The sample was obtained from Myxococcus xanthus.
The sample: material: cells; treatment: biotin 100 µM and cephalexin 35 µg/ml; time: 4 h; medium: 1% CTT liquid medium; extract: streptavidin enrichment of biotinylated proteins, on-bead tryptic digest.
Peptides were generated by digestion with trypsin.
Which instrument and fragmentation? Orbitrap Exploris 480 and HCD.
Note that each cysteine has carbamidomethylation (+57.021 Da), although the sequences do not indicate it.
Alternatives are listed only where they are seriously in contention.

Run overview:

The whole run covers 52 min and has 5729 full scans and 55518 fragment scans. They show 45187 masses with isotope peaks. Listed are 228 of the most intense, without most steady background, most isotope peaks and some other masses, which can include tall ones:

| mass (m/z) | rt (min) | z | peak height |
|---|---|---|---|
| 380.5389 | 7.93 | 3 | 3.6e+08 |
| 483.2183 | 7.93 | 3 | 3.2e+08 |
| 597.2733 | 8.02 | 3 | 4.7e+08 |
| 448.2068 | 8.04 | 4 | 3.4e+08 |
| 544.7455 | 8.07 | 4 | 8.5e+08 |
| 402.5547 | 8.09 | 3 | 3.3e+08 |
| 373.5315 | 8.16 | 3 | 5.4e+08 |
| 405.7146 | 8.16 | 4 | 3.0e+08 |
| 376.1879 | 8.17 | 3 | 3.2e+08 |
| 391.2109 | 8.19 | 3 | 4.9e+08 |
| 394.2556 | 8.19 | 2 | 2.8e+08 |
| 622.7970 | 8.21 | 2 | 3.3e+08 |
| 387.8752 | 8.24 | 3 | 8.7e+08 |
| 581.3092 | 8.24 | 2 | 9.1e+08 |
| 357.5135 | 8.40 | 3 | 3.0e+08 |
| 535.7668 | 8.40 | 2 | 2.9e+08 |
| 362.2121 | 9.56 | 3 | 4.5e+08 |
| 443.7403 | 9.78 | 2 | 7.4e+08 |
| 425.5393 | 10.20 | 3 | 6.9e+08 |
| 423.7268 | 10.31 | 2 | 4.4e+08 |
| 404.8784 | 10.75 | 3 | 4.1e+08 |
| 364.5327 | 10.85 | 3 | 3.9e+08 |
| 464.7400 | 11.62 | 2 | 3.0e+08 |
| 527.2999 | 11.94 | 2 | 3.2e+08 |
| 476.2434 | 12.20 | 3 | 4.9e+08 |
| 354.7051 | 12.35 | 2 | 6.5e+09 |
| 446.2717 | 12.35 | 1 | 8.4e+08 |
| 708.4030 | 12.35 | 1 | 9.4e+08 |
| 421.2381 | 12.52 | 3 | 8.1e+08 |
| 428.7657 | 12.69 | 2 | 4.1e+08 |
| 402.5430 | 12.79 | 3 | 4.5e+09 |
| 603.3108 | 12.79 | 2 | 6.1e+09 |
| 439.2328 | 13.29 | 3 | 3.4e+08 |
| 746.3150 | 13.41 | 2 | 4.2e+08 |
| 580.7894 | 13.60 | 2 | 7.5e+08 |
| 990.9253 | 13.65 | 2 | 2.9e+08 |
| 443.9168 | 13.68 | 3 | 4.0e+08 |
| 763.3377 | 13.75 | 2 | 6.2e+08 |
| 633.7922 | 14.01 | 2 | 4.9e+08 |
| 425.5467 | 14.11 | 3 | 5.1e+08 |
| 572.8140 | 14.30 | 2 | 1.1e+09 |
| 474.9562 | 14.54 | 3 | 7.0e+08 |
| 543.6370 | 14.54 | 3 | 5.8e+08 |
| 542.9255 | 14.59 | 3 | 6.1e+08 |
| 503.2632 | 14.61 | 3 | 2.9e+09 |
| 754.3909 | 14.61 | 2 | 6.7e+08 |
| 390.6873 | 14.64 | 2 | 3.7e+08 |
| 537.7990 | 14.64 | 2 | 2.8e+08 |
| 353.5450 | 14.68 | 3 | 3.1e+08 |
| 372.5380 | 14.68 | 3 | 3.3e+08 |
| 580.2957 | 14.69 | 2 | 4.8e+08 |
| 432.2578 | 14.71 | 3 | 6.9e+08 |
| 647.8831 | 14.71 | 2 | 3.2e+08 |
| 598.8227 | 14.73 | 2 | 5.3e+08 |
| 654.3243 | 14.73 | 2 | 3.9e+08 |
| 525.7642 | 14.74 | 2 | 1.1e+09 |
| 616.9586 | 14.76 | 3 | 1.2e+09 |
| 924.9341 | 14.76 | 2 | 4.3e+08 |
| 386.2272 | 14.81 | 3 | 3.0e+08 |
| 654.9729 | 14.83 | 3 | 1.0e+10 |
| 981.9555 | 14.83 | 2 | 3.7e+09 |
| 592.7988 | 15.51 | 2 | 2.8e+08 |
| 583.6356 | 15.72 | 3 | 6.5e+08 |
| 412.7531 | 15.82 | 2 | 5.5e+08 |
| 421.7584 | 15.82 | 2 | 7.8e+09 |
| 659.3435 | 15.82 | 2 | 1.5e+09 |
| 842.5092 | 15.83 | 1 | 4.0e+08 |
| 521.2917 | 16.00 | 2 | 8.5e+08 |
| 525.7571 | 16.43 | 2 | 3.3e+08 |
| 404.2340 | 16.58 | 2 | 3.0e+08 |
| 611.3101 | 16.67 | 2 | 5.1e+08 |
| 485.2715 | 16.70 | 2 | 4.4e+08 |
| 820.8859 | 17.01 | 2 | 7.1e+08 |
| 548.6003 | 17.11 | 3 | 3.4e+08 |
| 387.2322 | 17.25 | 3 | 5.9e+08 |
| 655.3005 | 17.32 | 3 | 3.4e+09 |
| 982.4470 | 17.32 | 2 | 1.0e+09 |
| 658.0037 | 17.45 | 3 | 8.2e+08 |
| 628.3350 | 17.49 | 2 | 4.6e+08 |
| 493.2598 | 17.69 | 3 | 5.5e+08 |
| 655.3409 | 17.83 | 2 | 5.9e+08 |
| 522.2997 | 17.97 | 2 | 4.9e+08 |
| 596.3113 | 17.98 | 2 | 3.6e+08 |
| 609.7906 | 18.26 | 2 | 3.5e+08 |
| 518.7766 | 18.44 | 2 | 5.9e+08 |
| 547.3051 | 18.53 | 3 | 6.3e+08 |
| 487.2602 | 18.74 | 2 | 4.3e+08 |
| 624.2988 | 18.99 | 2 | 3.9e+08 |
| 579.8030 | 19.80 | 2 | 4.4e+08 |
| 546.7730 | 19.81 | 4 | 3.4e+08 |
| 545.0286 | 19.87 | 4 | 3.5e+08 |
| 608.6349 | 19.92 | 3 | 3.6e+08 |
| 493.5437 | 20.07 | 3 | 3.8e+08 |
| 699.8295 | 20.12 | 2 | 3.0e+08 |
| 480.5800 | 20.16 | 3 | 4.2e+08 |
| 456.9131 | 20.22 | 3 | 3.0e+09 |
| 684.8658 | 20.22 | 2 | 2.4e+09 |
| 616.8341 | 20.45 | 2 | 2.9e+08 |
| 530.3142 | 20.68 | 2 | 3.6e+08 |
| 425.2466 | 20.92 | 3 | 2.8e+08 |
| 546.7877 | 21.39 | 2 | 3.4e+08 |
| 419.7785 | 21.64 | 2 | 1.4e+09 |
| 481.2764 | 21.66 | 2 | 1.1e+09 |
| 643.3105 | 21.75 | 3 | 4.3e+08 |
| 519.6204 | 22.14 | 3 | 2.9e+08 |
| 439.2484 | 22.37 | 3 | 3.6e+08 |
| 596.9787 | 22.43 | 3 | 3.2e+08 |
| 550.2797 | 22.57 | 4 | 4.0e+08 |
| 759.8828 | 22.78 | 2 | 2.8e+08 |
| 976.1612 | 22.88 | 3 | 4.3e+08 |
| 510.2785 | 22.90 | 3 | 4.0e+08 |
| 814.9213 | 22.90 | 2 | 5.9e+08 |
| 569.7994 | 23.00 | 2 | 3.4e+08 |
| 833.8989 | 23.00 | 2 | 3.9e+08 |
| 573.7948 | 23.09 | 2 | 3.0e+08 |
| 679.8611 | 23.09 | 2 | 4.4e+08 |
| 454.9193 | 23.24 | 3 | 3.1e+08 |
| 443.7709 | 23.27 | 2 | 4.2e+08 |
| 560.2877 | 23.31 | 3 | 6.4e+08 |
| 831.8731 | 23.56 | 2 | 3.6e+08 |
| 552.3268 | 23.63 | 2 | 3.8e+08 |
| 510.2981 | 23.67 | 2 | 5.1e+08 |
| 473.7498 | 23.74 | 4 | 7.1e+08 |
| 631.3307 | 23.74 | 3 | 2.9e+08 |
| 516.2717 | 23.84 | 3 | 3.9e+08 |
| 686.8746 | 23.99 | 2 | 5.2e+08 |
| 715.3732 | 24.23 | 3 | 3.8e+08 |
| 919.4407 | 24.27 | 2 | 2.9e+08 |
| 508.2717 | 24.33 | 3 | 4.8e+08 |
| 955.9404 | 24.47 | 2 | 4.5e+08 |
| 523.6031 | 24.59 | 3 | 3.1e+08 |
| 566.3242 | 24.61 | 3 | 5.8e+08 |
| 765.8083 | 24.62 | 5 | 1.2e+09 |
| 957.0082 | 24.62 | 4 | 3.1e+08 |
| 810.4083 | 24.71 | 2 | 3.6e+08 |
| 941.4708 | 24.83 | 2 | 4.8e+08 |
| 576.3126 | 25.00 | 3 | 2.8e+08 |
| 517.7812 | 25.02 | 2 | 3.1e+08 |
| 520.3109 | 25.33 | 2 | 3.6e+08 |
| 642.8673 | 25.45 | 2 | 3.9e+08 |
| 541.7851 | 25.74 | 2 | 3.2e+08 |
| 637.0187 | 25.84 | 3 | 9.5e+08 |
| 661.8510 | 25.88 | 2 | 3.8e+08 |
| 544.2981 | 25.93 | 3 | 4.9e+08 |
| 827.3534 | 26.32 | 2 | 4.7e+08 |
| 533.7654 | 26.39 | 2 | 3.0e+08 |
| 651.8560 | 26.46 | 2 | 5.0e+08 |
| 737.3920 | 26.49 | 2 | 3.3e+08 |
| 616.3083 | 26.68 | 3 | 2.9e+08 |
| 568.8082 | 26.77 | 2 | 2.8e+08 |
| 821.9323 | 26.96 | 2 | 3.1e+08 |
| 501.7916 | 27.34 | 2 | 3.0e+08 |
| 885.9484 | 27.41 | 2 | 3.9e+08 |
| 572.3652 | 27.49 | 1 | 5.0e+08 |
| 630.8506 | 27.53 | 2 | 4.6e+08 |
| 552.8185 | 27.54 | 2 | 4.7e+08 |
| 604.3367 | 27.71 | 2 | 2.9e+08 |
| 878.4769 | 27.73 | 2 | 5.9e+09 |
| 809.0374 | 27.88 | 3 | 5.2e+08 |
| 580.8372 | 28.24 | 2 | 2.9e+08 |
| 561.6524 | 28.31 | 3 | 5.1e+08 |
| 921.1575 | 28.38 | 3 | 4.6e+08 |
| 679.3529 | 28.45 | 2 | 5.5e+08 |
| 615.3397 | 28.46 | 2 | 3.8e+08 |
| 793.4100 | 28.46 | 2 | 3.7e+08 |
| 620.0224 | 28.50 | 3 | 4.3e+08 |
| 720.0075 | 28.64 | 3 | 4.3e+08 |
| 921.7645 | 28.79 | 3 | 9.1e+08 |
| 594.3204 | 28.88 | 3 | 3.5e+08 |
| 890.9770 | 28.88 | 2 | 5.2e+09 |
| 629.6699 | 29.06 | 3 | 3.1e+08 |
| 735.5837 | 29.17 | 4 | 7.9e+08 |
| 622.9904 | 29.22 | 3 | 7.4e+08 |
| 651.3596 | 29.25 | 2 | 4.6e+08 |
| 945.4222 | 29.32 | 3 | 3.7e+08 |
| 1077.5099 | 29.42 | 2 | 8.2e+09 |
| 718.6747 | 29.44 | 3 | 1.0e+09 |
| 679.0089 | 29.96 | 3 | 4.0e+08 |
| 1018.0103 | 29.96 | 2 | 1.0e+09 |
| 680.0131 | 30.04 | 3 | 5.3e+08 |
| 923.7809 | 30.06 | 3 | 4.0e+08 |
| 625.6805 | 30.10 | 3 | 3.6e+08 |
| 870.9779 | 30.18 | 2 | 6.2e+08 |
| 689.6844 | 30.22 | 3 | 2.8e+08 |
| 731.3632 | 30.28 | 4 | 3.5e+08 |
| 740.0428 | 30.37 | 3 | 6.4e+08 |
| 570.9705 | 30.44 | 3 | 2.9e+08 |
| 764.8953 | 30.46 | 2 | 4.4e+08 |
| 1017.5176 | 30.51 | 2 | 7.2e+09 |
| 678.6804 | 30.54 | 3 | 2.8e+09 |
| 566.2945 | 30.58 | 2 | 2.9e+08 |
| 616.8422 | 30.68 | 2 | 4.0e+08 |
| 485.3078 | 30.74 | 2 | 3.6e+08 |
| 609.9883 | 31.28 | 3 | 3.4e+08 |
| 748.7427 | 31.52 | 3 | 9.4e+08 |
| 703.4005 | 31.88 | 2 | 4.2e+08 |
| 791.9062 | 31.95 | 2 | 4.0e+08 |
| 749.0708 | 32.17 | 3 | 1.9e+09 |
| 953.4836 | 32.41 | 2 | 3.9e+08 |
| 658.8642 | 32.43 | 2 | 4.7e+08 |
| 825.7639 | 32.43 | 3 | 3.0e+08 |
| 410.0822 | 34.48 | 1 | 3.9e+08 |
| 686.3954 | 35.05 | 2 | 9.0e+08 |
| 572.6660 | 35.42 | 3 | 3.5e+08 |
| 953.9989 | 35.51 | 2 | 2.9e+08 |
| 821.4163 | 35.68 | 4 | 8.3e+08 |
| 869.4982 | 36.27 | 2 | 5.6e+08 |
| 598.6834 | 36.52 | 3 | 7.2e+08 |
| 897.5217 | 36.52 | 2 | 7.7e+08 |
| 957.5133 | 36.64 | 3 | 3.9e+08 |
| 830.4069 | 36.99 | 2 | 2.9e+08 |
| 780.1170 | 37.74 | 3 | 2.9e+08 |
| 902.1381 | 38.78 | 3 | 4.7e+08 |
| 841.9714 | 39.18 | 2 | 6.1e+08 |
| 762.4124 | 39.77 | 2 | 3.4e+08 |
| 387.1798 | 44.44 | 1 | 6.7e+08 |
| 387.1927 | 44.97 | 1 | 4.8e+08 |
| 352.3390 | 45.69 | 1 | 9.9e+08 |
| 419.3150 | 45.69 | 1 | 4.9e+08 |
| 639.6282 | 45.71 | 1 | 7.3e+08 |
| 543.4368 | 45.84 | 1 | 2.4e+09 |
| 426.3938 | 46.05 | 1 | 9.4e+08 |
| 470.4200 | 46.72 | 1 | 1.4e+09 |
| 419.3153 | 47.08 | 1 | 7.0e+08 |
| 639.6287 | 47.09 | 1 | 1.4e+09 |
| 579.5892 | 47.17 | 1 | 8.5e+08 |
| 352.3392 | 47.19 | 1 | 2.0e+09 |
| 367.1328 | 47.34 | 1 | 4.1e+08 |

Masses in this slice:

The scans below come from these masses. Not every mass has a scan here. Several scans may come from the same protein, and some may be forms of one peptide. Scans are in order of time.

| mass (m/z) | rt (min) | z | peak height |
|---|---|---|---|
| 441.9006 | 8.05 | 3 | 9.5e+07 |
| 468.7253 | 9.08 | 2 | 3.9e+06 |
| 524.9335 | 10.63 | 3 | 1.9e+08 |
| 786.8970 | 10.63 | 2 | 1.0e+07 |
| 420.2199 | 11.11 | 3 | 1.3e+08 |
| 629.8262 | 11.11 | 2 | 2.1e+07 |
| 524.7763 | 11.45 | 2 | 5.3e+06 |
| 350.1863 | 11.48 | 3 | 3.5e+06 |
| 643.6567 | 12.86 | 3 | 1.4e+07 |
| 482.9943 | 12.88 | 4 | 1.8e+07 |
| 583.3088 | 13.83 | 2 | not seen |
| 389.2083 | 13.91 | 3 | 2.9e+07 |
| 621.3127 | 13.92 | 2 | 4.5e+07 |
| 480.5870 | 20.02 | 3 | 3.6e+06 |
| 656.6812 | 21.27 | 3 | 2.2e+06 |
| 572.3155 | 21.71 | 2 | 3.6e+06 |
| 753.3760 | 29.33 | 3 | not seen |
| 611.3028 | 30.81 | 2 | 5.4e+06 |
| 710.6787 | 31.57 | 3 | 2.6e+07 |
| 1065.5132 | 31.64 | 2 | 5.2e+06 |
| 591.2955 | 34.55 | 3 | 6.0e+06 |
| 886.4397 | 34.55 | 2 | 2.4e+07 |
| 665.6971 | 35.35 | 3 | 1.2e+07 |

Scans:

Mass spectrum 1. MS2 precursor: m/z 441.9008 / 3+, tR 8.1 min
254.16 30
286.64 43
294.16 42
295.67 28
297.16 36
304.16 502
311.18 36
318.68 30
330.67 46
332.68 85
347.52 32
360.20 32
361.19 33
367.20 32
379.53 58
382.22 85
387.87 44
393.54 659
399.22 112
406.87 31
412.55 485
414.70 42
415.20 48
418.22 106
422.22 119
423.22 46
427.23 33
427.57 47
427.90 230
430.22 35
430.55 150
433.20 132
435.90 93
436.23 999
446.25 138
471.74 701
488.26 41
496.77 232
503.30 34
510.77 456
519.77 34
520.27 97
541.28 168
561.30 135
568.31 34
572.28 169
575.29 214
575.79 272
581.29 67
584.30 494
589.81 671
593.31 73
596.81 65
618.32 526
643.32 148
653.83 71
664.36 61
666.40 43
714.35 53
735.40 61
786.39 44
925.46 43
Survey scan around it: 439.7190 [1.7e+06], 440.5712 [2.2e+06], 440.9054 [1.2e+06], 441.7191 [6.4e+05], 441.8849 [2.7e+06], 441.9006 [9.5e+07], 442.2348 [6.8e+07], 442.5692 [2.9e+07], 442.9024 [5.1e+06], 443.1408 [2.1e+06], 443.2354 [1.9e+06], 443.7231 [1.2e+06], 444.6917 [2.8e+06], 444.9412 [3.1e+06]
Explained peaks: no ion series assigned
Rank 1: unassigned

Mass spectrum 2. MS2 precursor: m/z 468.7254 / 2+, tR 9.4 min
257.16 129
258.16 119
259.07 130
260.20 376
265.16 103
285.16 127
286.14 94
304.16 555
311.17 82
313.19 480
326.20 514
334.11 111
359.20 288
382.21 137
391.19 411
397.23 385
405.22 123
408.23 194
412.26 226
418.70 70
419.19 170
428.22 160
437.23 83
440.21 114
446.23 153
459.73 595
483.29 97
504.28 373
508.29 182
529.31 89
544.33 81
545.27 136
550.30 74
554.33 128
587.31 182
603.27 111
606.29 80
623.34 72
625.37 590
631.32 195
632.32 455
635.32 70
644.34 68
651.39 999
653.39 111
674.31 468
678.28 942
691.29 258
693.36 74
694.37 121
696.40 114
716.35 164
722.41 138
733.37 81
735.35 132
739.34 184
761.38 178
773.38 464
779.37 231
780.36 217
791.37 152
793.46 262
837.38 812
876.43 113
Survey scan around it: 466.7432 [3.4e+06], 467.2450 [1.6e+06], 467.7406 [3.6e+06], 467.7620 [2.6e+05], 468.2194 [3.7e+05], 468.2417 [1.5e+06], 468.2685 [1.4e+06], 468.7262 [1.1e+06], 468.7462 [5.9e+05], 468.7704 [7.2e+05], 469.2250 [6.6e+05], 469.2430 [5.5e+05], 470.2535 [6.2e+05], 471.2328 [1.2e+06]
Explained peaks:
* 837.38 = y7
* 459.73 = precursor-H2O^2+
* 304.16 = y2
* 773.38 = y7-CH4SO
* 391.19 = y3
* 504.28 = y4
* 780.36 = y6
* 587.31 = y5-CH4SO
* 419.19 = y7^2+
* 334.11 = GEM(+15.99) internal
* 286.14 = b3
Rank 1: VGEM(+15.99)ISER, very strong, 99%
Protein: Elongation factor Ts (tsf, Q1D1I0)

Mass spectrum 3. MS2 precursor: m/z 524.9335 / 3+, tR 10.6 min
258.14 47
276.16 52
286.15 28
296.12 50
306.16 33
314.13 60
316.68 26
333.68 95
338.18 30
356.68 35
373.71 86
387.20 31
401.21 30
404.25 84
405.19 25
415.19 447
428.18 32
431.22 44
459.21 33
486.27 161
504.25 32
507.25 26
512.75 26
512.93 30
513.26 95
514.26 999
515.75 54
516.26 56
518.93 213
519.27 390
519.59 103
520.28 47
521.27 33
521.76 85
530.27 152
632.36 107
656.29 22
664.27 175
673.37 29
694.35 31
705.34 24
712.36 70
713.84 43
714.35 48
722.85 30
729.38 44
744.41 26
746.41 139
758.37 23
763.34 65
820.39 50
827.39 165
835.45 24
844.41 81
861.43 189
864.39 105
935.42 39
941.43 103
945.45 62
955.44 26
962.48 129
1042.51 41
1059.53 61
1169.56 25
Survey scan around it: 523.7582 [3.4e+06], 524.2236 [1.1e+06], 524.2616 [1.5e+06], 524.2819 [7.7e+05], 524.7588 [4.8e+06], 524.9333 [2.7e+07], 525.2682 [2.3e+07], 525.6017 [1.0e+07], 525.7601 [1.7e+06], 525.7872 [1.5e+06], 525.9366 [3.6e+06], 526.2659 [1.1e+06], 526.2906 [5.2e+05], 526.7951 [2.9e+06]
Explained peaks:
* 514.26 = b4
* 415.19 = b3
* 518.93 = precursor-H2O^3+
* 861.43 = y7
* 827.39 = b7
* 486.27 = a4
* 530.27 = y9^2+
* 746.41 = y6
* 962.48 = y8
* 632.36 = y5
* 941.43 = b8
* 373.71 = y6^2+
* 521.76 = y9-NH3^2+
* 404.25 = y3
* 844.41 = y7-NH3
* 712.36 = b6
* 945.45 = y8-NH3
* 1059.53 = y9
* 314.13 = PTD internal
* 276.16 = y2
* 296.12 = PTD-H2O internal
* 714.35 = b12^2+ iso1
* 258.14 = y2-H2O
* 729.38 = y6-NH3
* 431.22 = y7^2+
* 713.84 = b12^2+
* 1042.51 = y9-NH3
* 356.68 = b6^2+
* 306.16 = b5^2+
* 521.27 = y9-H2O^2+
* 428.18 = PTDN internal
* 694.35 = b6-H2O
* 387.20 = a3
* 286.15 = b2
* 316.68 = y5^2+
* 405.19 = b7-H2O^2+
* 656.29 = PTDNLD internal
Rank 1: REEVPTDNLDKEK, very strong, 99%
Protein: Elongation factor Ts (tsf, Q1D1I0)
Probable co-eluting peptide: LATVCEEAR, charge 2, m/z 524.76; its peaks: y5 664.27, y6 763.34, y7 864.39, y8 935.42

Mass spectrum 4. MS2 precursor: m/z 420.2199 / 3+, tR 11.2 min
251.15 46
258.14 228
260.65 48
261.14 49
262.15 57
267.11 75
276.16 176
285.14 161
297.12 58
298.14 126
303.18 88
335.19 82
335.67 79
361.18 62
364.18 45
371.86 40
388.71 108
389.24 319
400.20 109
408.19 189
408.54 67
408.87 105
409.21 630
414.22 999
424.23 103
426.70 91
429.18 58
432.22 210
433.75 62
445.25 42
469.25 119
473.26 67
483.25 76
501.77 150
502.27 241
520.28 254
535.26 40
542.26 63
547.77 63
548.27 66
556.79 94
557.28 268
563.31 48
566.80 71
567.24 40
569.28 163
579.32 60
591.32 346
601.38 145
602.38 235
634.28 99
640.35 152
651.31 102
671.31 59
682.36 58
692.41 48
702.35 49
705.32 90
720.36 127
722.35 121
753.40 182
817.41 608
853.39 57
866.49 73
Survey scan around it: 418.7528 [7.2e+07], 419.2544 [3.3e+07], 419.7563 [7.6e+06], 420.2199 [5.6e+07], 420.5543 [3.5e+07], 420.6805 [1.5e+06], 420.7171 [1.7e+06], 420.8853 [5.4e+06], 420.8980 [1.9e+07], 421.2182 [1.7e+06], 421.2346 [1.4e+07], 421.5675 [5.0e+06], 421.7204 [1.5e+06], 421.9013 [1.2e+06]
Explained peaks:
* 414.22 = precursor-H2O^3+
* 409.21 = y7^2+
* 817.41 = y7
* 591.32 = y5
* 389.24 = y3
* 557.28 = y10-NH3^2+
* 520.28 = y4
* 502.27 = y4-H2O
* 258.14 = y2-H2O
* 276.16 = y2
* 501.77 = y9^2+
* 720.36 = y6
* 298.14 = PEA internal
* 722.35 = b7-NH3
* 400.20 = y7-H2O^2+
* 424.23 = b4-H2O
* 651.31 = b6-NH3
* 556.79 = y10-H2O^2+
* 426.70 = b8-H2O^2+
* 483.25 = b9-H2O^2+
* 473.26 = y8^2+
* 548.27 = b10-H2O^2+ iso1
* 547.77 = b10-H2O^2+
* 542.26 = PEAML internal
* 361.18 = b7-H2O^2+
* 429.18 = PEAM internal
* 297.12 = b3-NH3
* 853.39 = b8-NH3
* 261.14 = b5-H2O^2+
* 702.35 = y6-H2O
* 260.65 = y4^2+
Rank 1: QQGKPEAMLEK, very strong, 99%
Protein: Elongation factor Ts (tsf, Q1D1I0)
Probable co-eluting peptide: KEHIAIHEAGR, charge 3, m/z 420.90; its peaks: y3 303.18, y4 432.22, y5 569.28, b5 579.32, y6 682.36, b6 692.41, y7 753.40, y8 866.49

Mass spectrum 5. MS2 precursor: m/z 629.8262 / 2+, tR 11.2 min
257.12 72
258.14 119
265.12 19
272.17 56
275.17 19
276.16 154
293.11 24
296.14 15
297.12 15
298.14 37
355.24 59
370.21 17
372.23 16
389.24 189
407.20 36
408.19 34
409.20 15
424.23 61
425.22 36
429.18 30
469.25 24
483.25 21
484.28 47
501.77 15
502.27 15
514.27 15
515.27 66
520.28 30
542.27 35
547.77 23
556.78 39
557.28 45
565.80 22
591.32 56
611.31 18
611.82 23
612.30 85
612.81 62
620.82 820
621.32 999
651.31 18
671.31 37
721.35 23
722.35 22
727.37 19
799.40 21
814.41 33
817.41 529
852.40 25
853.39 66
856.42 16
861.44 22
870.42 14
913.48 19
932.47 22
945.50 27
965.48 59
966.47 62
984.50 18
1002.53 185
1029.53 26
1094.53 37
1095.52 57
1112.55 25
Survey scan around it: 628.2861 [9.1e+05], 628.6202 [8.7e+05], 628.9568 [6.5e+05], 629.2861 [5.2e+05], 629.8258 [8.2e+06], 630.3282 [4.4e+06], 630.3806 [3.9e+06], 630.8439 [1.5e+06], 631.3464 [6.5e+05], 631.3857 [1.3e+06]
The same neutral mass as scan 4, at another charge and at about the same time. The peaks in common include scan 4's y2, y3, y4, y5, y7 and y9^2+.
Explained peaks:
* 621.32 = precursor-NH3^2+
* 620.82 = precursor-H2O^2+
* 817.41 = y7
* 389.24 = y3
* 1002.53 = y9
* 276.16 = y2
* 258.14 = y2-H2O
* 257.12 = b2
* 853.39 = b8-NH3
* 966.47 = b9-NH3
* 424.23 = b4-H2O
* 965.48 = b9-H2O
* 1095.52 = b10-NH3
* 591.32 = y5
* 557.28 = y10-NH3^2+
* 1094.53 = b10-H2O
* 671.31 = PEAMLE internal
* 298.14 = PEA internal
* 425.22 = b4-NH3
* 542.27 = PEAML internal
* 520.28 = y4
* 429.18 = PEAM internal
* 945.50 = y8
* 852.40 = b8-H2O
* 1112.55 = b10
* 547.77 = b10-H2O^2+
* 721.35 = b7-H2O
* 722.35 = b7-NH3
* 565.80 = y10^2+
* 483.25 = b9-H2O^2+
* 799.40 = y7-H2O
* 651.31 = b6-NH3
* 502.27 = y4-H2O
* 501.77 = y9^2+
* 297.12 = b3-NH3
* 296.14 = b3-H2O
* 870.42 = b8
Rank 1: QQGKPEAMLEK, very strong, 99%
Protein: Elongation factor Ts (tsf, Q1D1I0)

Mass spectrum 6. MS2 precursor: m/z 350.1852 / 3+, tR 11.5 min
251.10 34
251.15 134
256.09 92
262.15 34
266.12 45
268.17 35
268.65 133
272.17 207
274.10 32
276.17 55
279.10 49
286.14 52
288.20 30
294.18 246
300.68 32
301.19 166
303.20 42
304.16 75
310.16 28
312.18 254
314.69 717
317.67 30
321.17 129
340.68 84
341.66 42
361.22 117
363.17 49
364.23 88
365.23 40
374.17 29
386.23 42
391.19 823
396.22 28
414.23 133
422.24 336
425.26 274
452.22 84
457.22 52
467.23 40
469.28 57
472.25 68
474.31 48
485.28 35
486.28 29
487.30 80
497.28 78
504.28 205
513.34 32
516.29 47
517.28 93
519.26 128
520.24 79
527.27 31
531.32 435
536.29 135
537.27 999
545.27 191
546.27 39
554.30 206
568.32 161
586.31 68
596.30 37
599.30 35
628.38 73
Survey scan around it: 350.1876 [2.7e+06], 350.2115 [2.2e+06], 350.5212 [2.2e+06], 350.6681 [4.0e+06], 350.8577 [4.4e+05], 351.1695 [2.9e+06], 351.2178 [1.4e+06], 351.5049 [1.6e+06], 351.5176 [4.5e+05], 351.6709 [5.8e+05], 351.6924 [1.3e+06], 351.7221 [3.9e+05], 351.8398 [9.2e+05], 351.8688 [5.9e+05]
Compared with scan 2, this peptide measures about 112.10 Da heavier. The peaks in common include scan 2's y2, y3 and y4.
Explained peaks:
* 391.19 = y3
* 504.28 = y4
* 545.27 = b5
* 321.17 = b6-NH3^2+
* 517.28 = a5
* 452.22 = y8-NH3^2+
* 304.16 = y2
* 286.14 = VGE internal
* 268.17 = b3-NH3
* 527.27 = b5-H2O
* 374.17 = y3-NH3
* 396.22 = b4-H2O
Rank 1: KVGEMISER, strong, 90%
Protein: Elongation factor Ts (tsf, Q1D1I0)

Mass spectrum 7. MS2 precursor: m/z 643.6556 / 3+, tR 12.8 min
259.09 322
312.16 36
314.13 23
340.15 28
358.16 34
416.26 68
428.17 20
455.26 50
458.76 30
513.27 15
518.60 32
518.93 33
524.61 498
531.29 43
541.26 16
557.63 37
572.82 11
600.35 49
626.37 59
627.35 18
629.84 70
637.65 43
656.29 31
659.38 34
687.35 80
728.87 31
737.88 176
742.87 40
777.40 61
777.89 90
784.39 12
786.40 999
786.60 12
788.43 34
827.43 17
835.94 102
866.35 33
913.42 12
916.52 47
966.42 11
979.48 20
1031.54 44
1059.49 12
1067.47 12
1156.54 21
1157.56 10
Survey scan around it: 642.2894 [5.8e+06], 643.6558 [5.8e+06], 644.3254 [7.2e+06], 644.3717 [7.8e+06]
Explained peaks:
* 786.40 = y13^2+
* 524.61 = y13^3+
* 259.09 = b2
* 737.88 = y12^2+
* 835.94 = y14^2+
* 777.89 = y13-NH3^2+
* 687.35 = y11^2+
* 629.84 = y10^2+
* 416.26 = y3
* 777.40 = y13-H2O^2+
* 916.52 = y7
* 1031.54 = y8
* 637.65 = precursor-H2O^3+
* 531.29 = y4
* 557.63 = y14^3+
* 358.16 = b3
* 659.38 = y5
* 788.43 = y6
* 656.29 = PTDNLD internal
* 728.87 = y12-H2O^2+
* 458.76 = y7^2+
* 340.15 = b3-H2O
* 314.13 = PTD internal
* 428.17 = PTDN internal
* 827.43 = y14-NH3^2+
* 541.26 = PTDNL internal
* 572.82 = y9^2+
Rank 1: EEVPTDNLDKEKDIQR, very strong, 99%
Protein: Elongation factor Ts (tsf, Q1D1I0)

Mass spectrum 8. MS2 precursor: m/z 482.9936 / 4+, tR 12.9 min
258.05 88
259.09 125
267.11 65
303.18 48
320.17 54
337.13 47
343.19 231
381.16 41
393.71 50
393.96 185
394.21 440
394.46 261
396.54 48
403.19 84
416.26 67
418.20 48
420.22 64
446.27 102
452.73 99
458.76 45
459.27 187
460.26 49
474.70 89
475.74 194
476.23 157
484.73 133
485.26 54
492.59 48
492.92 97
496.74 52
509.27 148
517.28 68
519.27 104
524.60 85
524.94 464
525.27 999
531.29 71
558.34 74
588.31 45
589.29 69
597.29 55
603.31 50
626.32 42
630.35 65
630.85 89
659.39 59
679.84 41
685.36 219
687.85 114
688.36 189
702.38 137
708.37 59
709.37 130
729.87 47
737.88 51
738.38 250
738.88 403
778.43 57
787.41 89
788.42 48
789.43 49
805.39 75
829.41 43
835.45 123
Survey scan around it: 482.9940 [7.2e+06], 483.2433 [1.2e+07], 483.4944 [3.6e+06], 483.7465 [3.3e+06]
The same neutral mass as scan 7, in a different charge state and at about the same time. Recurring here: that scan's b2, y3, y4, y5, y6, y7^2+, y12^2+ and y13^3+.
Explained peaks:
* 259.09 = b2
* 524.60 = y13^3+
* 805.39 = b14-NH3^2+
* 531.29 = y4
* 416.26 = y3
* 420.22 = y10^3+
* 659.39 = y5
* 737.88 = y12^2+
* 393.71 = y13^4+
* 789.43 = y6 iso1
* 788.42 = y6
* 303.18 = y2
* 458.76 = y7^2+
Rank 1: EEVPTDNLDKEKDIQR, strong, 90%
Protein: Elongation factor Ts (tsf, Q1D1I0)

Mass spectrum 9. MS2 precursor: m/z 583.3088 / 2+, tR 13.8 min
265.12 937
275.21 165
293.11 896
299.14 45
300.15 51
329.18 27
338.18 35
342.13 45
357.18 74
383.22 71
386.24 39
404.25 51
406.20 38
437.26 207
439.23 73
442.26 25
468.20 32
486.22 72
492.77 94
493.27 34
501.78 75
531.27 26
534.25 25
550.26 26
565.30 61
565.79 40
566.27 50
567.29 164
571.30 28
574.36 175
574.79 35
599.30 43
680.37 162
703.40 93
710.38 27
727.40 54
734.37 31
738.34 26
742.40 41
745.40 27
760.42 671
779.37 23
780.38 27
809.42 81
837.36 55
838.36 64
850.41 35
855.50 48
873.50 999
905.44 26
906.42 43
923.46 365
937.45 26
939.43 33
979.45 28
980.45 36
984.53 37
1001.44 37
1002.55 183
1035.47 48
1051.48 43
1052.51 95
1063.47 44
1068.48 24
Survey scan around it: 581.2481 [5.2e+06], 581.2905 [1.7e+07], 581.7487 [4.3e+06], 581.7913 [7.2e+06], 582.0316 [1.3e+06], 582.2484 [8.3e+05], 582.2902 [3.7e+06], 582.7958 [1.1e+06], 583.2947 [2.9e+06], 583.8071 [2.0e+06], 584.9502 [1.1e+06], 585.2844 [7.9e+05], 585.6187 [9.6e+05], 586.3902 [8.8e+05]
Explained peaks:
* 873.50 = y8
* 265.12 = a2
* 293.11 = b2
* 760.42 = y7
* 437.26 = y8^2+
* 1002.55 = y9
* 574.36 = y5
* 275.21 = y2
* 492.77 = y9-H2O^2+
* 703.40 = y6
* 501.78 = y9^2+
* 357.18 = LGEG internal
* 404.25 = y3
* 855.50 = y8-H2O
* 742.40 = y7-H2O
* 386.24 = y3-H2O
* 406.20 = b3
* 984.53 = y9-H2O
* 574.79 = precursor-NH3^2+
* 493.27 = y9-NH3^2+
Rank 1: YELGEGIEKK, very strong, 99%
Protein: Elongation factor Ts (tsf, Q1D1I0)

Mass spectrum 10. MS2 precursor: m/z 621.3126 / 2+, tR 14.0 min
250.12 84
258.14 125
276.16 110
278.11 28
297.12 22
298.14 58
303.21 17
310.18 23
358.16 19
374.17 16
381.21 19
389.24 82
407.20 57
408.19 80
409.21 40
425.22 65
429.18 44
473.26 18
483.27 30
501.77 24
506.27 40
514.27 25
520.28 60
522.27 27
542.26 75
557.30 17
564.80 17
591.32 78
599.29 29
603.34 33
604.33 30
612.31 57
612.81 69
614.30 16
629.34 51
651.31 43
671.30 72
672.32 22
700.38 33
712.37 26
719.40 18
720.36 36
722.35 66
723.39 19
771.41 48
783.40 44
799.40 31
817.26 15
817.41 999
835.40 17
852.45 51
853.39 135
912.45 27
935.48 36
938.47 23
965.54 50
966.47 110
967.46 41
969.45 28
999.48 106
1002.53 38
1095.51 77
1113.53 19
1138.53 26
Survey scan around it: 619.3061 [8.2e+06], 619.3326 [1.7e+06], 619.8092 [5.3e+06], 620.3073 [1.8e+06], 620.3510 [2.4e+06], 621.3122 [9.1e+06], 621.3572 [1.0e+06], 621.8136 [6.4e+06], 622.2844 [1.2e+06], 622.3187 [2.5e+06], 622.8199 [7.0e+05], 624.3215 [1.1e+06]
Compared with scan 5, the neutral mass is about 17.03 Da lighter. Recurring here: that scan's y2, y3, y4, y5, y7, y9 and y9^2+. Moved by the same mass: scan 5's b8 to 853.39, b10 to 1095.51.
Explained peaks:
* 817.41 = y7
* 853.39 = b8
* 258.14 = y2-H2O
* 966.47 = b9
* 276.16 = y2
* 389.24 = y3
* 408.19 = b4-NH3
* 591.32 = y5
* 1095.51 = b10
* 542.26 = PEAML internal
* 671.30 = PEAMLE internal
* 612.81 = precursor-NH3^2+
* 722.35 = b7
* 425.22 = b4
* 520.28 = y4
* 298.14 = PEA internal
* 407.20 = b4-H2O
* 612.31 = precursor-H2O^2+
* 429.18 = PEAM internal
* 651.31 = b6
* 409.21 = y7^2+
* 1002.53 = y9
* 720.36 = y6
* 799.40 = y7-H2O
* 522.27 = b5
* 501.77 = y9^2+
* 938.47 = a9
* 297.12 = b3
* 473.26 = y8^2+
* 374.17 = MLE internal
Rank 1: (-17.03)-QQGKPEAMLEK, very strong, 99%
Protein: Elongation factor Ts (tsf, Q1D1I0)

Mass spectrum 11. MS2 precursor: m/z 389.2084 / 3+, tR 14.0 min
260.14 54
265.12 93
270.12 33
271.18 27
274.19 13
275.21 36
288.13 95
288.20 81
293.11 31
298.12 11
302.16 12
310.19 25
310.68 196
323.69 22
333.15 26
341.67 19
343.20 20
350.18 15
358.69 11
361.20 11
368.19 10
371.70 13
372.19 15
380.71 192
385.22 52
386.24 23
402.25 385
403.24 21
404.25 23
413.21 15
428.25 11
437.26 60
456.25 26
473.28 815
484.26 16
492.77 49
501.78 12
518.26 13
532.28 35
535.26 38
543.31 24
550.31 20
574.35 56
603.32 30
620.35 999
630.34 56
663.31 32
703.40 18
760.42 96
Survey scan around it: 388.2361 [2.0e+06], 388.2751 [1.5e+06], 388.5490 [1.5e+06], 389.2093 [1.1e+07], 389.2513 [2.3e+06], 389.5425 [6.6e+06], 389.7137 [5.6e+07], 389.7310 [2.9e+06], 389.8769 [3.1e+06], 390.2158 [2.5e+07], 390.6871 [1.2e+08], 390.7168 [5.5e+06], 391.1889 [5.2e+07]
The same neutral mass as scan 9, in a different charge state and at about the same time. Recurring here: that scan's b2, y2, y3, y5, y6, y7, y8^2+ and y9^2+.
Explained peaks:
* 380.71 = y7^2+
* 760.42 = y7
* 265.12 = a2
* 437.26 = y8^2+
* 574.35 = y5
* 492.77 = y9-H2O^2+
* 275.21 = y2
* 293.11 = b2
* 386.24 = y3-H2O
* 404.25 = y3
* 343.20 = y6-H2O^2+
* 703.40 = y6
* 372.19 = y7-NH3^2+
* 371.70 = y7-H2O^2+
* 501.78 = y9^2+
* 428.25 = y8-H2O^2+
Rank 1: YELGEGIEKK, very strong, 99%
Protein: Elongation factor Ts (tsf, Q1D1I0)

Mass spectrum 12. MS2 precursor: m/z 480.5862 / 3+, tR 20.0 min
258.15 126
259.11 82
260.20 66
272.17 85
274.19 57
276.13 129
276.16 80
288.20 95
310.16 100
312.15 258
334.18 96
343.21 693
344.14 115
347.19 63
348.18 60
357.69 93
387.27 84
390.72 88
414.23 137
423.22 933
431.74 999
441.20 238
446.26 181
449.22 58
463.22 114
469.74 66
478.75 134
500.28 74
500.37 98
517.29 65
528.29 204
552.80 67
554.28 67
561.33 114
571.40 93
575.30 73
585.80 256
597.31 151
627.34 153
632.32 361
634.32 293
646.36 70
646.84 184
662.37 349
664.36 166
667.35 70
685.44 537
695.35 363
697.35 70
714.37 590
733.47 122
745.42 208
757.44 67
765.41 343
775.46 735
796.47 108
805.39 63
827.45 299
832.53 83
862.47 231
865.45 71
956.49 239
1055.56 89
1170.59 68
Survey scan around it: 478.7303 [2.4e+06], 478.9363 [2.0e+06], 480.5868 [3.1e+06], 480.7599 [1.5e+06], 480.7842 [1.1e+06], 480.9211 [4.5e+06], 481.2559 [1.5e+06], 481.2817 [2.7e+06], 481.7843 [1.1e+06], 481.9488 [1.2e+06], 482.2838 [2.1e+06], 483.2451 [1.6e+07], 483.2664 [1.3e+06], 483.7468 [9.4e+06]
Explained peaks:
* 695.35 = b5
* 632.32 = y6
* 745.42 = y7
* 646.84 = y11^2+
* 446.26 = y4
* 597.31 = y10^2+
* 258.15 = y2-H2O
* 276.16 = y2
* 575.30 = y5
* 865.45 = b7
* 667.35 = a5
* 348.18 = b5^2+
Rank 1: FVRYELGEGIEK, strong, 90%
Protein: Elongation factor Ts (tsf, Q1D1I0)
Probable co-eluting peptide: ATPDVEISFHPAR, charge 3, m/z 480.58; its peaks: y3 343.21, y5 627.34, y6 714.37, y7 827.45, y8 956.49, y9 1055.56, y10 1170.59

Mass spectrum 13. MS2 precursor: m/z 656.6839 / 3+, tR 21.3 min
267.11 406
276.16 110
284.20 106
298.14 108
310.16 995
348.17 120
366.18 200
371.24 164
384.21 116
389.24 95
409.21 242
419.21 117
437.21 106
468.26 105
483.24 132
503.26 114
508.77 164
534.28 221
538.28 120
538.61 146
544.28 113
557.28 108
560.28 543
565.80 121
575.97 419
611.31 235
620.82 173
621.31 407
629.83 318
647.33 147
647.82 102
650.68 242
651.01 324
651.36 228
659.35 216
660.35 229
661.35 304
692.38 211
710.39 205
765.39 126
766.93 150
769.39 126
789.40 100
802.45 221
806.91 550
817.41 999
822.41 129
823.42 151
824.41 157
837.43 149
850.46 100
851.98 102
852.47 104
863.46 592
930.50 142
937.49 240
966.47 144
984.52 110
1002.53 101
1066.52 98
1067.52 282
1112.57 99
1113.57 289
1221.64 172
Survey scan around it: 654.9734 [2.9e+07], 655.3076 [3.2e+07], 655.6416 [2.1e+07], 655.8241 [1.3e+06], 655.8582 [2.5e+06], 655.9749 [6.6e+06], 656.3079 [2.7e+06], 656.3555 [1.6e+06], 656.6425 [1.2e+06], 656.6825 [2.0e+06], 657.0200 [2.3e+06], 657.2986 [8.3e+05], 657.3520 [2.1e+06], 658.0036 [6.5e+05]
Explained peaks:
* 817.41 = y7
* 863.46 = y13^2+
* 806.91 = y12^2+
* 575.97 = y13^3+
* 621.31 = y11-NH3^2+
* 651.01 = precursor-H2O^3+ iso1
* 629.83 = y11^2+
* 409.21 = y7^2+
* 650.68 = precursor-H2O^3+
* 692.38 = b4-H2O
* 710.39 = b4
* 620.82 = y11-H2O^2+
* 538.61 = y12^3+ iso1
* 565.80 = y10^2+
* 538.28 = y12^3+
* 276.16 = y2
* 984.52 = y9-H2O
* 298.14 = PEA internal
* 557.28 = y10-NH3^2+
* 1002.53 = y9
* 1112.57 = y10-H2O
* 389.24 = y3
Rank 1: EILK(+226.08)QQGKPEAMLEK, weak, 45% or ELLK(+226.08)QQGKPEAMLEK, weak, 45%
Mass alone cannot separate the I and L versions.
Protein: Elongation factor Ts (tsf, Q1D1I0)

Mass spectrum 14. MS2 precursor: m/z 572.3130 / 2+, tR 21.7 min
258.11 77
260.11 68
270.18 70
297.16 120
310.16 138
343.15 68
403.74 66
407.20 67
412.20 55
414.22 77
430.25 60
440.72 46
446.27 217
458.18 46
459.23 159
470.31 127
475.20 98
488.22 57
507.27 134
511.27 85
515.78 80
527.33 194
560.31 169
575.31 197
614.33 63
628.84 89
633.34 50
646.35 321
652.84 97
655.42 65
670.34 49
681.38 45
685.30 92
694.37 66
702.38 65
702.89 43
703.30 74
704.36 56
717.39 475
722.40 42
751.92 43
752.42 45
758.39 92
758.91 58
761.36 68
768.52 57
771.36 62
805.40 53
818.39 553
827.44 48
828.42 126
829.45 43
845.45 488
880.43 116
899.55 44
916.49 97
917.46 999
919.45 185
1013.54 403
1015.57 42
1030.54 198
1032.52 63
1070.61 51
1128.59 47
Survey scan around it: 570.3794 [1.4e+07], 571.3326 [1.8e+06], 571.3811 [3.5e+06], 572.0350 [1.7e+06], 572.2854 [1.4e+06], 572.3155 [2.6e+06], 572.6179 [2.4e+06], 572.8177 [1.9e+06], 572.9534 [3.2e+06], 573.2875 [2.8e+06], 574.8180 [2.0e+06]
Explained peaks:
* 917.46 = y6
* 818.39 = y5
* 1030.54 = y7
* 459.23 = y6^2+
* 511.27 = VGK(+226.08) internal
* 515.78 = y7^2+
* 270.18 = LVG internal
* 761.36 = y4
* 407.20 = y3
Rank 1: ILVGK(+226.08)MEK, strong, 85% or other, very weak, 15%
Protein: Elongation factor Ts (tsf, Q1D1I0)

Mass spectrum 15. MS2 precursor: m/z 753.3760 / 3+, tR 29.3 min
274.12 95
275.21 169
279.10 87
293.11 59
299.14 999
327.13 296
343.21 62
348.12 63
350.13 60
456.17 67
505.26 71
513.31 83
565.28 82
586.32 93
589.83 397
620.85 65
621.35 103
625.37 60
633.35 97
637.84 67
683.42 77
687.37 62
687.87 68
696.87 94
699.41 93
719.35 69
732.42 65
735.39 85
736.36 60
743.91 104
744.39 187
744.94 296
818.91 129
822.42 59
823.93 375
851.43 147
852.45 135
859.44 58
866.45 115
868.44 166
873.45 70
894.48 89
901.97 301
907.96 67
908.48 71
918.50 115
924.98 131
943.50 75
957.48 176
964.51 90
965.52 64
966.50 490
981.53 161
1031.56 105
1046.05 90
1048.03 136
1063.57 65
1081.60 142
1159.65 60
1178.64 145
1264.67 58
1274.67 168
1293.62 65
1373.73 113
Explained peaks:
* 299.14 = a2
* 966.50 = y16^2+
* 823.93 = y13^2+
* 901.97 = y15^2+
* 327.13 = b2
* 957.48 = y16-H2O^2+
* 275.21 = y2
* 1274.67 = y10
* 868.44 = b14-H2O^2+
* 1048.03 = y17^2+
* 918.50 = y7
* 1373.73 = y11
* 743.91 = y12^2+
* 633.35 = y5
* 274.12 = CL internal
* 735.39 = y12-NH3^2+
* 505.26 = y4
* 873.45 = y14^2+
* 687.87 = y11^2+ iso1
* 456.17 = b3
* 637.84 = y10^2+
* 732.42 = y6
* 687.37 = y11^2+
* 1159.65 = y9
* 350.13 = YEG internal
* 293.11 = YE internal
Rank 1: YYEGVCLVDQLWVKDDKK, very strong, 99%
Protein: Elongation factor Ts (tsf, Q1D1I0)

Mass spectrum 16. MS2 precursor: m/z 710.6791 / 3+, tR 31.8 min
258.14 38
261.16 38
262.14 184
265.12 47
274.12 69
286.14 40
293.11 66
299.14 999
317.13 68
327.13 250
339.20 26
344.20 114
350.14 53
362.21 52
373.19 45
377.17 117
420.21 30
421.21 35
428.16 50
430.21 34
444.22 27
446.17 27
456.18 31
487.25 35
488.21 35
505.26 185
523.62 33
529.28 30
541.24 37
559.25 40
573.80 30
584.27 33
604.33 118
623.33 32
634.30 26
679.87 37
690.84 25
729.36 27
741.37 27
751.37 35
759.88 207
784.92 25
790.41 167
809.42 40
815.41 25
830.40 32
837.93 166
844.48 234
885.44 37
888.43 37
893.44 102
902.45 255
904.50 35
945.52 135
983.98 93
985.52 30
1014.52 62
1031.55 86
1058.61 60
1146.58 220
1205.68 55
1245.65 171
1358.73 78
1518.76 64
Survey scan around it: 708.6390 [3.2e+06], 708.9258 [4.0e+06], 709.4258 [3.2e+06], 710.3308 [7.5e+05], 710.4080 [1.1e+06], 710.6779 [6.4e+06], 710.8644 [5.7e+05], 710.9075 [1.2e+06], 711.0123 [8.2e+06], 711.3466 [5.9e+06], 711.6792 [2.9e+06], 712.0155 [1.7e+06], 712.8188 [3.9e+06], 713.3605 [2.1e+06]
Relative to scan 15, the neutral mass is about 128.09 Da lighter. Shared peaks include scan 15's b2 and b3. Shifted by that mass: scan 15's y4 to 377.17 (y3 here), y5 to 505.26 (y4 here), y6 to 604.33 (y5 here), y7 to 790.41 (y6 here), y9 to 1031.55 (y8 here).
Explained peaks:
* 299.14 = a2
* 902.45 = y15^2+
* 327.13 = b2
* 1146.58 = y9
* 759.88 = y12^2+
* 505.26 = y4
* 262.14 = y2
* 1245.65 = y10
* 790.41 = y6
* 837.93 = y14^2+
* 604.33 = y5
* 377.17 = y3
* 893.44 = y15-H2O^2+
* 983.98 = y16^2+
* 1031.55 = y8
* 1358.73 = y11
* 274.12 = CL internal
* 317.13 = GVC internal
* 293.11 = YE internal
* 1518.76 = y12
* 1014.52 = y8-NH3
* 350.14 = YEG internal
* 265.12 = YE-CO internal
* 373.19 = VCL internal
* 809.42 = y13^2+
* 286.14 = EGV internal
* 679.87 = y11^2+
* 751.37 = y12-NH3^2+
* 488.21 = CLVD internal
* 487.25 = y4-H2O
* 430.21 = GVCL internal
* 623.33 = y10^2+
* 456.18 = b3
* 573.80 = y9^2+
* 529.28 = WVKD internal
* 446.17 = EGVC internal
Rank 1: YYEGVCLVDQLWVKDDK, very strong, 99%
Protein: Elongation factor Ts (tsf, Q1D1I0)
Probable co-eluting peptide: LTFLTPTLITGDK, charge 2, m/z 710.41; its peaks: b3 362.21, y4 420.21, y8 844.48, y9 945.52, y10 1058.61, y11 1205.68

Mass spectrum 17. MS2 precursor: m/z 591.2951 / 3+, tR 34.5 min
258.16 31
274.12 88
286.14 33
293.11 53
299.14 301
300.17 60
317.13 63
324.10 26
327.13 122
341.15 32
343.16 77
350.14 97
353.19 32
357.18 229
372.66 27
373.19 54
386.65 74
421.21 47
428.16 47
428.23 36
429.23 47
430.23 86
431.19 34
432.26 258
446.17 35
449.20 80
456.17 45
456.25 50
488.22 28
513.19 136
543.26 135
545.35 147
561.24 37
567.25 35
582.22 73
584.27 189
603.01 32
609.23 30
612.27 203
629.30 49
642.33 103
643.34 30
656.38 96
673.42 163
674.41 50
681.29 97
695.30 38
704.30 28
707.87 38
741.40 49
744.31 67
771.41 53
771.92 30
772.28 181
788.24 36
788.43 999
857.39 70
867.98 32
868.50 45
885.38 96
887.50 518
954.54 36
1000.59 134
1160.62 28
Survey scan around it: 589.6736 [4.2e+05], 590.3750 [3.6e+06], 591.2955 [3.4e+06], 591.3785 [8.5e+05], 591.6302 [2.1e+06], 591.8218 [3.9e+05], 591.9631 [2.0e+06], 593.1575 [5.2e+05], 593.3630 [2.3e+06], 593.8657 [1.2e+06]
Relative to scan 16, the neutral mass is about 358.15 Da lighter. Recurring here: that scan's b2 and b3. Shifted by that mass: that scan's y6 to 432.26 (y3 here), y9 to 788.43 (y6 here), y10 to 887.50 (y7 here), y11 to 1000.59 (y8 here), y12 to 1160.62 (y9 here).
Explained peaks:
* 788.43 = y6
* 887.50 = y7
* 299.14 = a2
* 432.26 = y3
* 357.18 = DQL internal
* 612.27 = b5
* 584.27 = a5
* 772.28 = b6
* 545.35 = y4
* 513.19 = b4
* 543.26 = DQLW internal
* 1000.59 = y8
* 327.13 = b2
* 350.14 = YEG internal
* 885.38 = b7
* 656.38 = y5-NH3
* 274.12 = CL internal
* 449.20 = YEGV internal
* 343.16 = VDQ internal
* 857.39 = a7
* 744.31 = a6
* 317.13 = GVC internal
* 300.17 = LW internal
* 373.19 = VCL internal
* 771.41 = y6-NH3
* 293.11 = YE internal
* 456.25 = LVDQ internal
* 456.17 = b3
* 446.17 = EGVC internal
* 286.14 = EGV internal
* 1160.62 = y9
* 488.22 = CLVD internal
Rank 1: YYEGVCLVDQLWVK, very strong, 99%
Protein: Elongation factor Ts (tsf, Q1D1I0)

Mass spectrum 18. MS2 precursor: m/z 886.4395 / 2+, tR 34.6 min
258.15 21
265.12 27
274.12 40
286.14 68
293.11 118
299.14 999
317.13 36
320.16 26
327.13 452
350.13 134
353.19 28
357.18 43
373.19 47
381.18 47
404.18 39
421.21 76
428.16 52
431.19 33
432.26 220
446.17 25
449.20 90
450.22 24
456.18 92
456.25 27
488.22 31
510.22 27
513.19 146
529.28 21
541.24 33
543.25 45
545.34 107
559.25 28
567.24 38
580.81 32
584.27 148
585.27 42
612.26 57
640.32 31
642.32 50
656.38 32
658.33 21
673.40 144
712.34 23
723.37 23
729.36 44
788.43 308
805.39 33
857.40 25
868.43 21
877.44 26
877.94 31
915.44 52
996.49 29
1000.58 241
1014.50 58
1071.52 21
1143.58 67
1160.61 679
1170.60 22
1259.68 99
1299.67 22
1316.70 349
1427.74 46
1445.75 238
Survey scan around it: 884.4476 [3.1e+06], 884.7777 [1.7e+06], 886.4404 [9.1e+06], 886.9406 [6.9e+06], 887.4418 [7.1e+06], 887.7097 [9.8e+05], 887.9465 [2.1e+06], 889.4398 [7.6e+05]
The same neutral mass as scan 17, in a different charge state and at about the same time. Shared peaks include scan 17's b3, b4, b5, y3, y4, y6, y8 and y9.
Explained peaks:
* 299.14 = a2
* 1160.61 = y9
* 327.13 = b2
* 1316.70 = y11
* 788.43 = y6
* 1000.58 = y8
* 1445.75 = y12
* 432.26 = y3
* 584.27 = a5
* 513.19 = b4
* 673.40 = y5
* 350.13 = YEG internal
* 293.11 = YE internal
* 545.34 = y4
* 1259.68 = y10
* 456.18 = b3
* 449.20 = YEGV internal
* 286.14 = EGV internal
* 1143.58 = y9-NH3
* 612.26 = b5
* 373.19 = VCL internal
* 1427.74 = y12-H2O
* 543.25 = DQLW internal
* 357.18 = DQL internal
* 274.12 = CL internal
* 317.13 = GVC internal
* 580.81 = y9^2+
* 656.38 = y5-NH3
* 488.22 = CLVD internal
* 877.94 = precursor-H2O^2+ iso1
* 456.25 = LVDQ internal
* 265.12 = YE-CO internal
* 877.44 = precursor-H2O^2+
* 723.37 = y12^2+
* 1299.67 = y11-NH3
Rank 1: YYEGVCLVDQLWVK, very strong, 99%
Protein: Elongation factor Ts (tsf, Q1D1I0)

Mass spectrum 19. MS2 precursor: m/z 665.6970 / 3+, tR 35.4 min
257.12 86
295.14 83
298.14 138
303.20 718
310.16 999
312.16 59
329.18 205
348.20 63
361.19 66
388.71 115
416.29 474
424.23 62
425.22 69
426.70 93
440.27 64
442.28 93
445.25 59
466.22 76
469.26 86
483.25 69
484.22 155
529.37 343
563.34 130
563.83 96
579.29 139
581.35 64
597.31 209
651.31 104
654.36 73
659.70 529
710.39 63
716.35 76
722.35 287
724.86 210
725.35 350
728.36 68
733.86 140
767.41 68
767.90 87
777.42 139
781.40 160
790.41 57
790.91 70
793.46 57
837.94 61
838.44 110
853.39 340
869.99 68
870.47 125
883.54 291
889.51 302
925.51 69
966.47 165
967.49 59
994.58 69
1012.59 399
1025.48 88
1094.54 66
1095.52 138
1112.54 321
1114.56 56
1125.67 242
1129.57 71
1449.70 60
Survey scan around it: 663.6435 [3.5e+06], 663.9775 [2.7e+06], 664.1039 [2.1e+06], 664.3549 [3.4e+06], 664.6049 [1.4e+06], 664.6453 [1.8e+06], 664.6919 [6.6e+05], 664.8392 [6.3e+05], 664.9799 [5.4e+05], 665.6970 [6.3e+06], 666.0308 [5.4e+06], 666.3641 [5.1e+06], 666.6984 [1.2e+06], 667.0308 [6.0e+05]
Against scan 4, this peptide measures about 736.43 Da heavier. Moved by the same mass, divided by the ion's charge: that scan's y2 to 1012.59 (y7 here), y3 to 1125.67 (y8 here), y9^2+ to 869.99 (y14^2+ here).
Explained peaks:
* 303.20 = y3
* 659.70 = precursor-H2O^3+
* 416.29 = y4
* 1012.59 = y7
* 725.35 = b11-NH3^2+
* 529.37 = y5
* 853.39 = b8-NH3
* 1112.54 = b10
* 883.54 = y6
* 722.35 = b7-NH3
* 1125.67 = y8
* 724.86 = b11-H2O^2+
* 597.31 = LEK(+226.08) internal
* 966.47 = b9-NH3
* 781.40 = b12-H2O^2+
* 484.22 = EK(+226.08) internal
* 733.86 = b11^2+
* 579.29 = LEK(+226.08)-H2O internal
* 298.14 = PEA internal
* 1095.52 = b10-NH3
* 563.34 = y8^2+
* 838.44 = b13-NH3^2+
* 651.31 = b6-NH3
* 426.70 = b8-H2O^2+
* 442.28 = y6^2+
* 257.12 = b2
* 790.91 = b12^2+ iso1
* 483.25 = b9-H2O^2+
* 994.58 = y7-H2O
* 425.22 = b4-NH3
* 869.99 = y14^2+
* 361.19 = b7-H2O^2+
* 581.35 = K(+226.08)IL internal
* 710.39 = LEK(+226.08)I internal
* 424.23 = b4-H2O
* 837.94 = b13-H2O^2+
* 1449.70 = b11-NH3
* 790.41 = b12^2+
Rank 1: QQGKPEAMLEK(+226.08)ILVGK, strong, 90%
Protein: Elongation factor Ts (tsf, Q1D1I0)

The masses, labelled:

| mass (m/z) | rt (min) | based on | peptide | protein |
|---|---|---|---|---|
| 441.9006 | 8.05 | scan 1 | no label | - |
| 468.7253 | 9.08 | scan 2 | VGEM(+15.99)ISER | tsf |
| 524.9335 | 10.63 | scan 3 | REEVPTDNLDKEK | tsf |
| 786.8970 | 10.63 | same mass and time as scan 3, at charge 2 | REEVPTDNLDKEK | tsf |
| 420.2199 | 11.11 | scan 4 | QQGKPEAMLEK | tsf |
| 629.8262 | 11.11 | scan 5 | QQGKPEAMLEK | tsf |
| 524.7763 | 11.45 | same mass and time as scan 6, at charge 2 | KVGEMISER | tsf |
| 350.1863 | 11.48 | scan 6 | KVGEMISER | tsf |
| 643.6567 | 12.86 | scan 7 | EEVPTDNLDKEKDIQR | tsf |
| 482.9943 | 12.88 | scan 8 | EEVPTDNLDKEKDIQR | tsf |
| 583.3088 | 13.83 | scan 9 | YELGEGIEKK | tsf |
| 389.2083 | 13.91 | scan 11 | YELGEGIEKK | tsf |
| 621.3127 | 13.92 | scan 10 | (-17.03)-QQGKPEAMLEK | tsf |
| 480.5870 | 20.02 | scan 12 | FVRYELGEGIEK | tsf |
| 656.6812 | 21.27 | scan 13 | EILK(+226.08)QQGKPEAMLEK (I or L uncertain) | tsf |
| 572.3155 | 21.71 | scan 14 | ILVGK(+226.08)MEK | tsf |
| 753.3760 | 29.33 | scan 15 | YYEGVCLVDQLWVKDDKK | tsf |
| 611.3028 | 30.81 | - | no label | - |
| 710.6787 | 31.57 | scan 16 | YYEGVCLVDQLWVKDDK | tsf |
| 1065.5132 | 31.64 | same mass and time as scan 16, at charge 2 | YYEGVCLVDQLWVKDDK | tsf |
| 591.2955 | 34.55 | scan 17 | YYEGVCLVDQLWVK | tsf |
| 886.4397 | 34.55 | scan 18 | YYEGVCLVDQLWVK | tsf |
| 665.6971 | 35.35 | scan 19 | QQGKPEAMLEK(+226.08)ILVGK | tsf |

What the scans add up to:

- Scans 2, 3, 4, 5, 6, 7, 8, 9, 10, 11, 12, 13, 14, 15, 16, 17, 18 and 19: 13 peptides of Elongation factor Ts (tsf, Q1D1I0). These scans cover residues 111-177 and 190-202 of its 217 residues.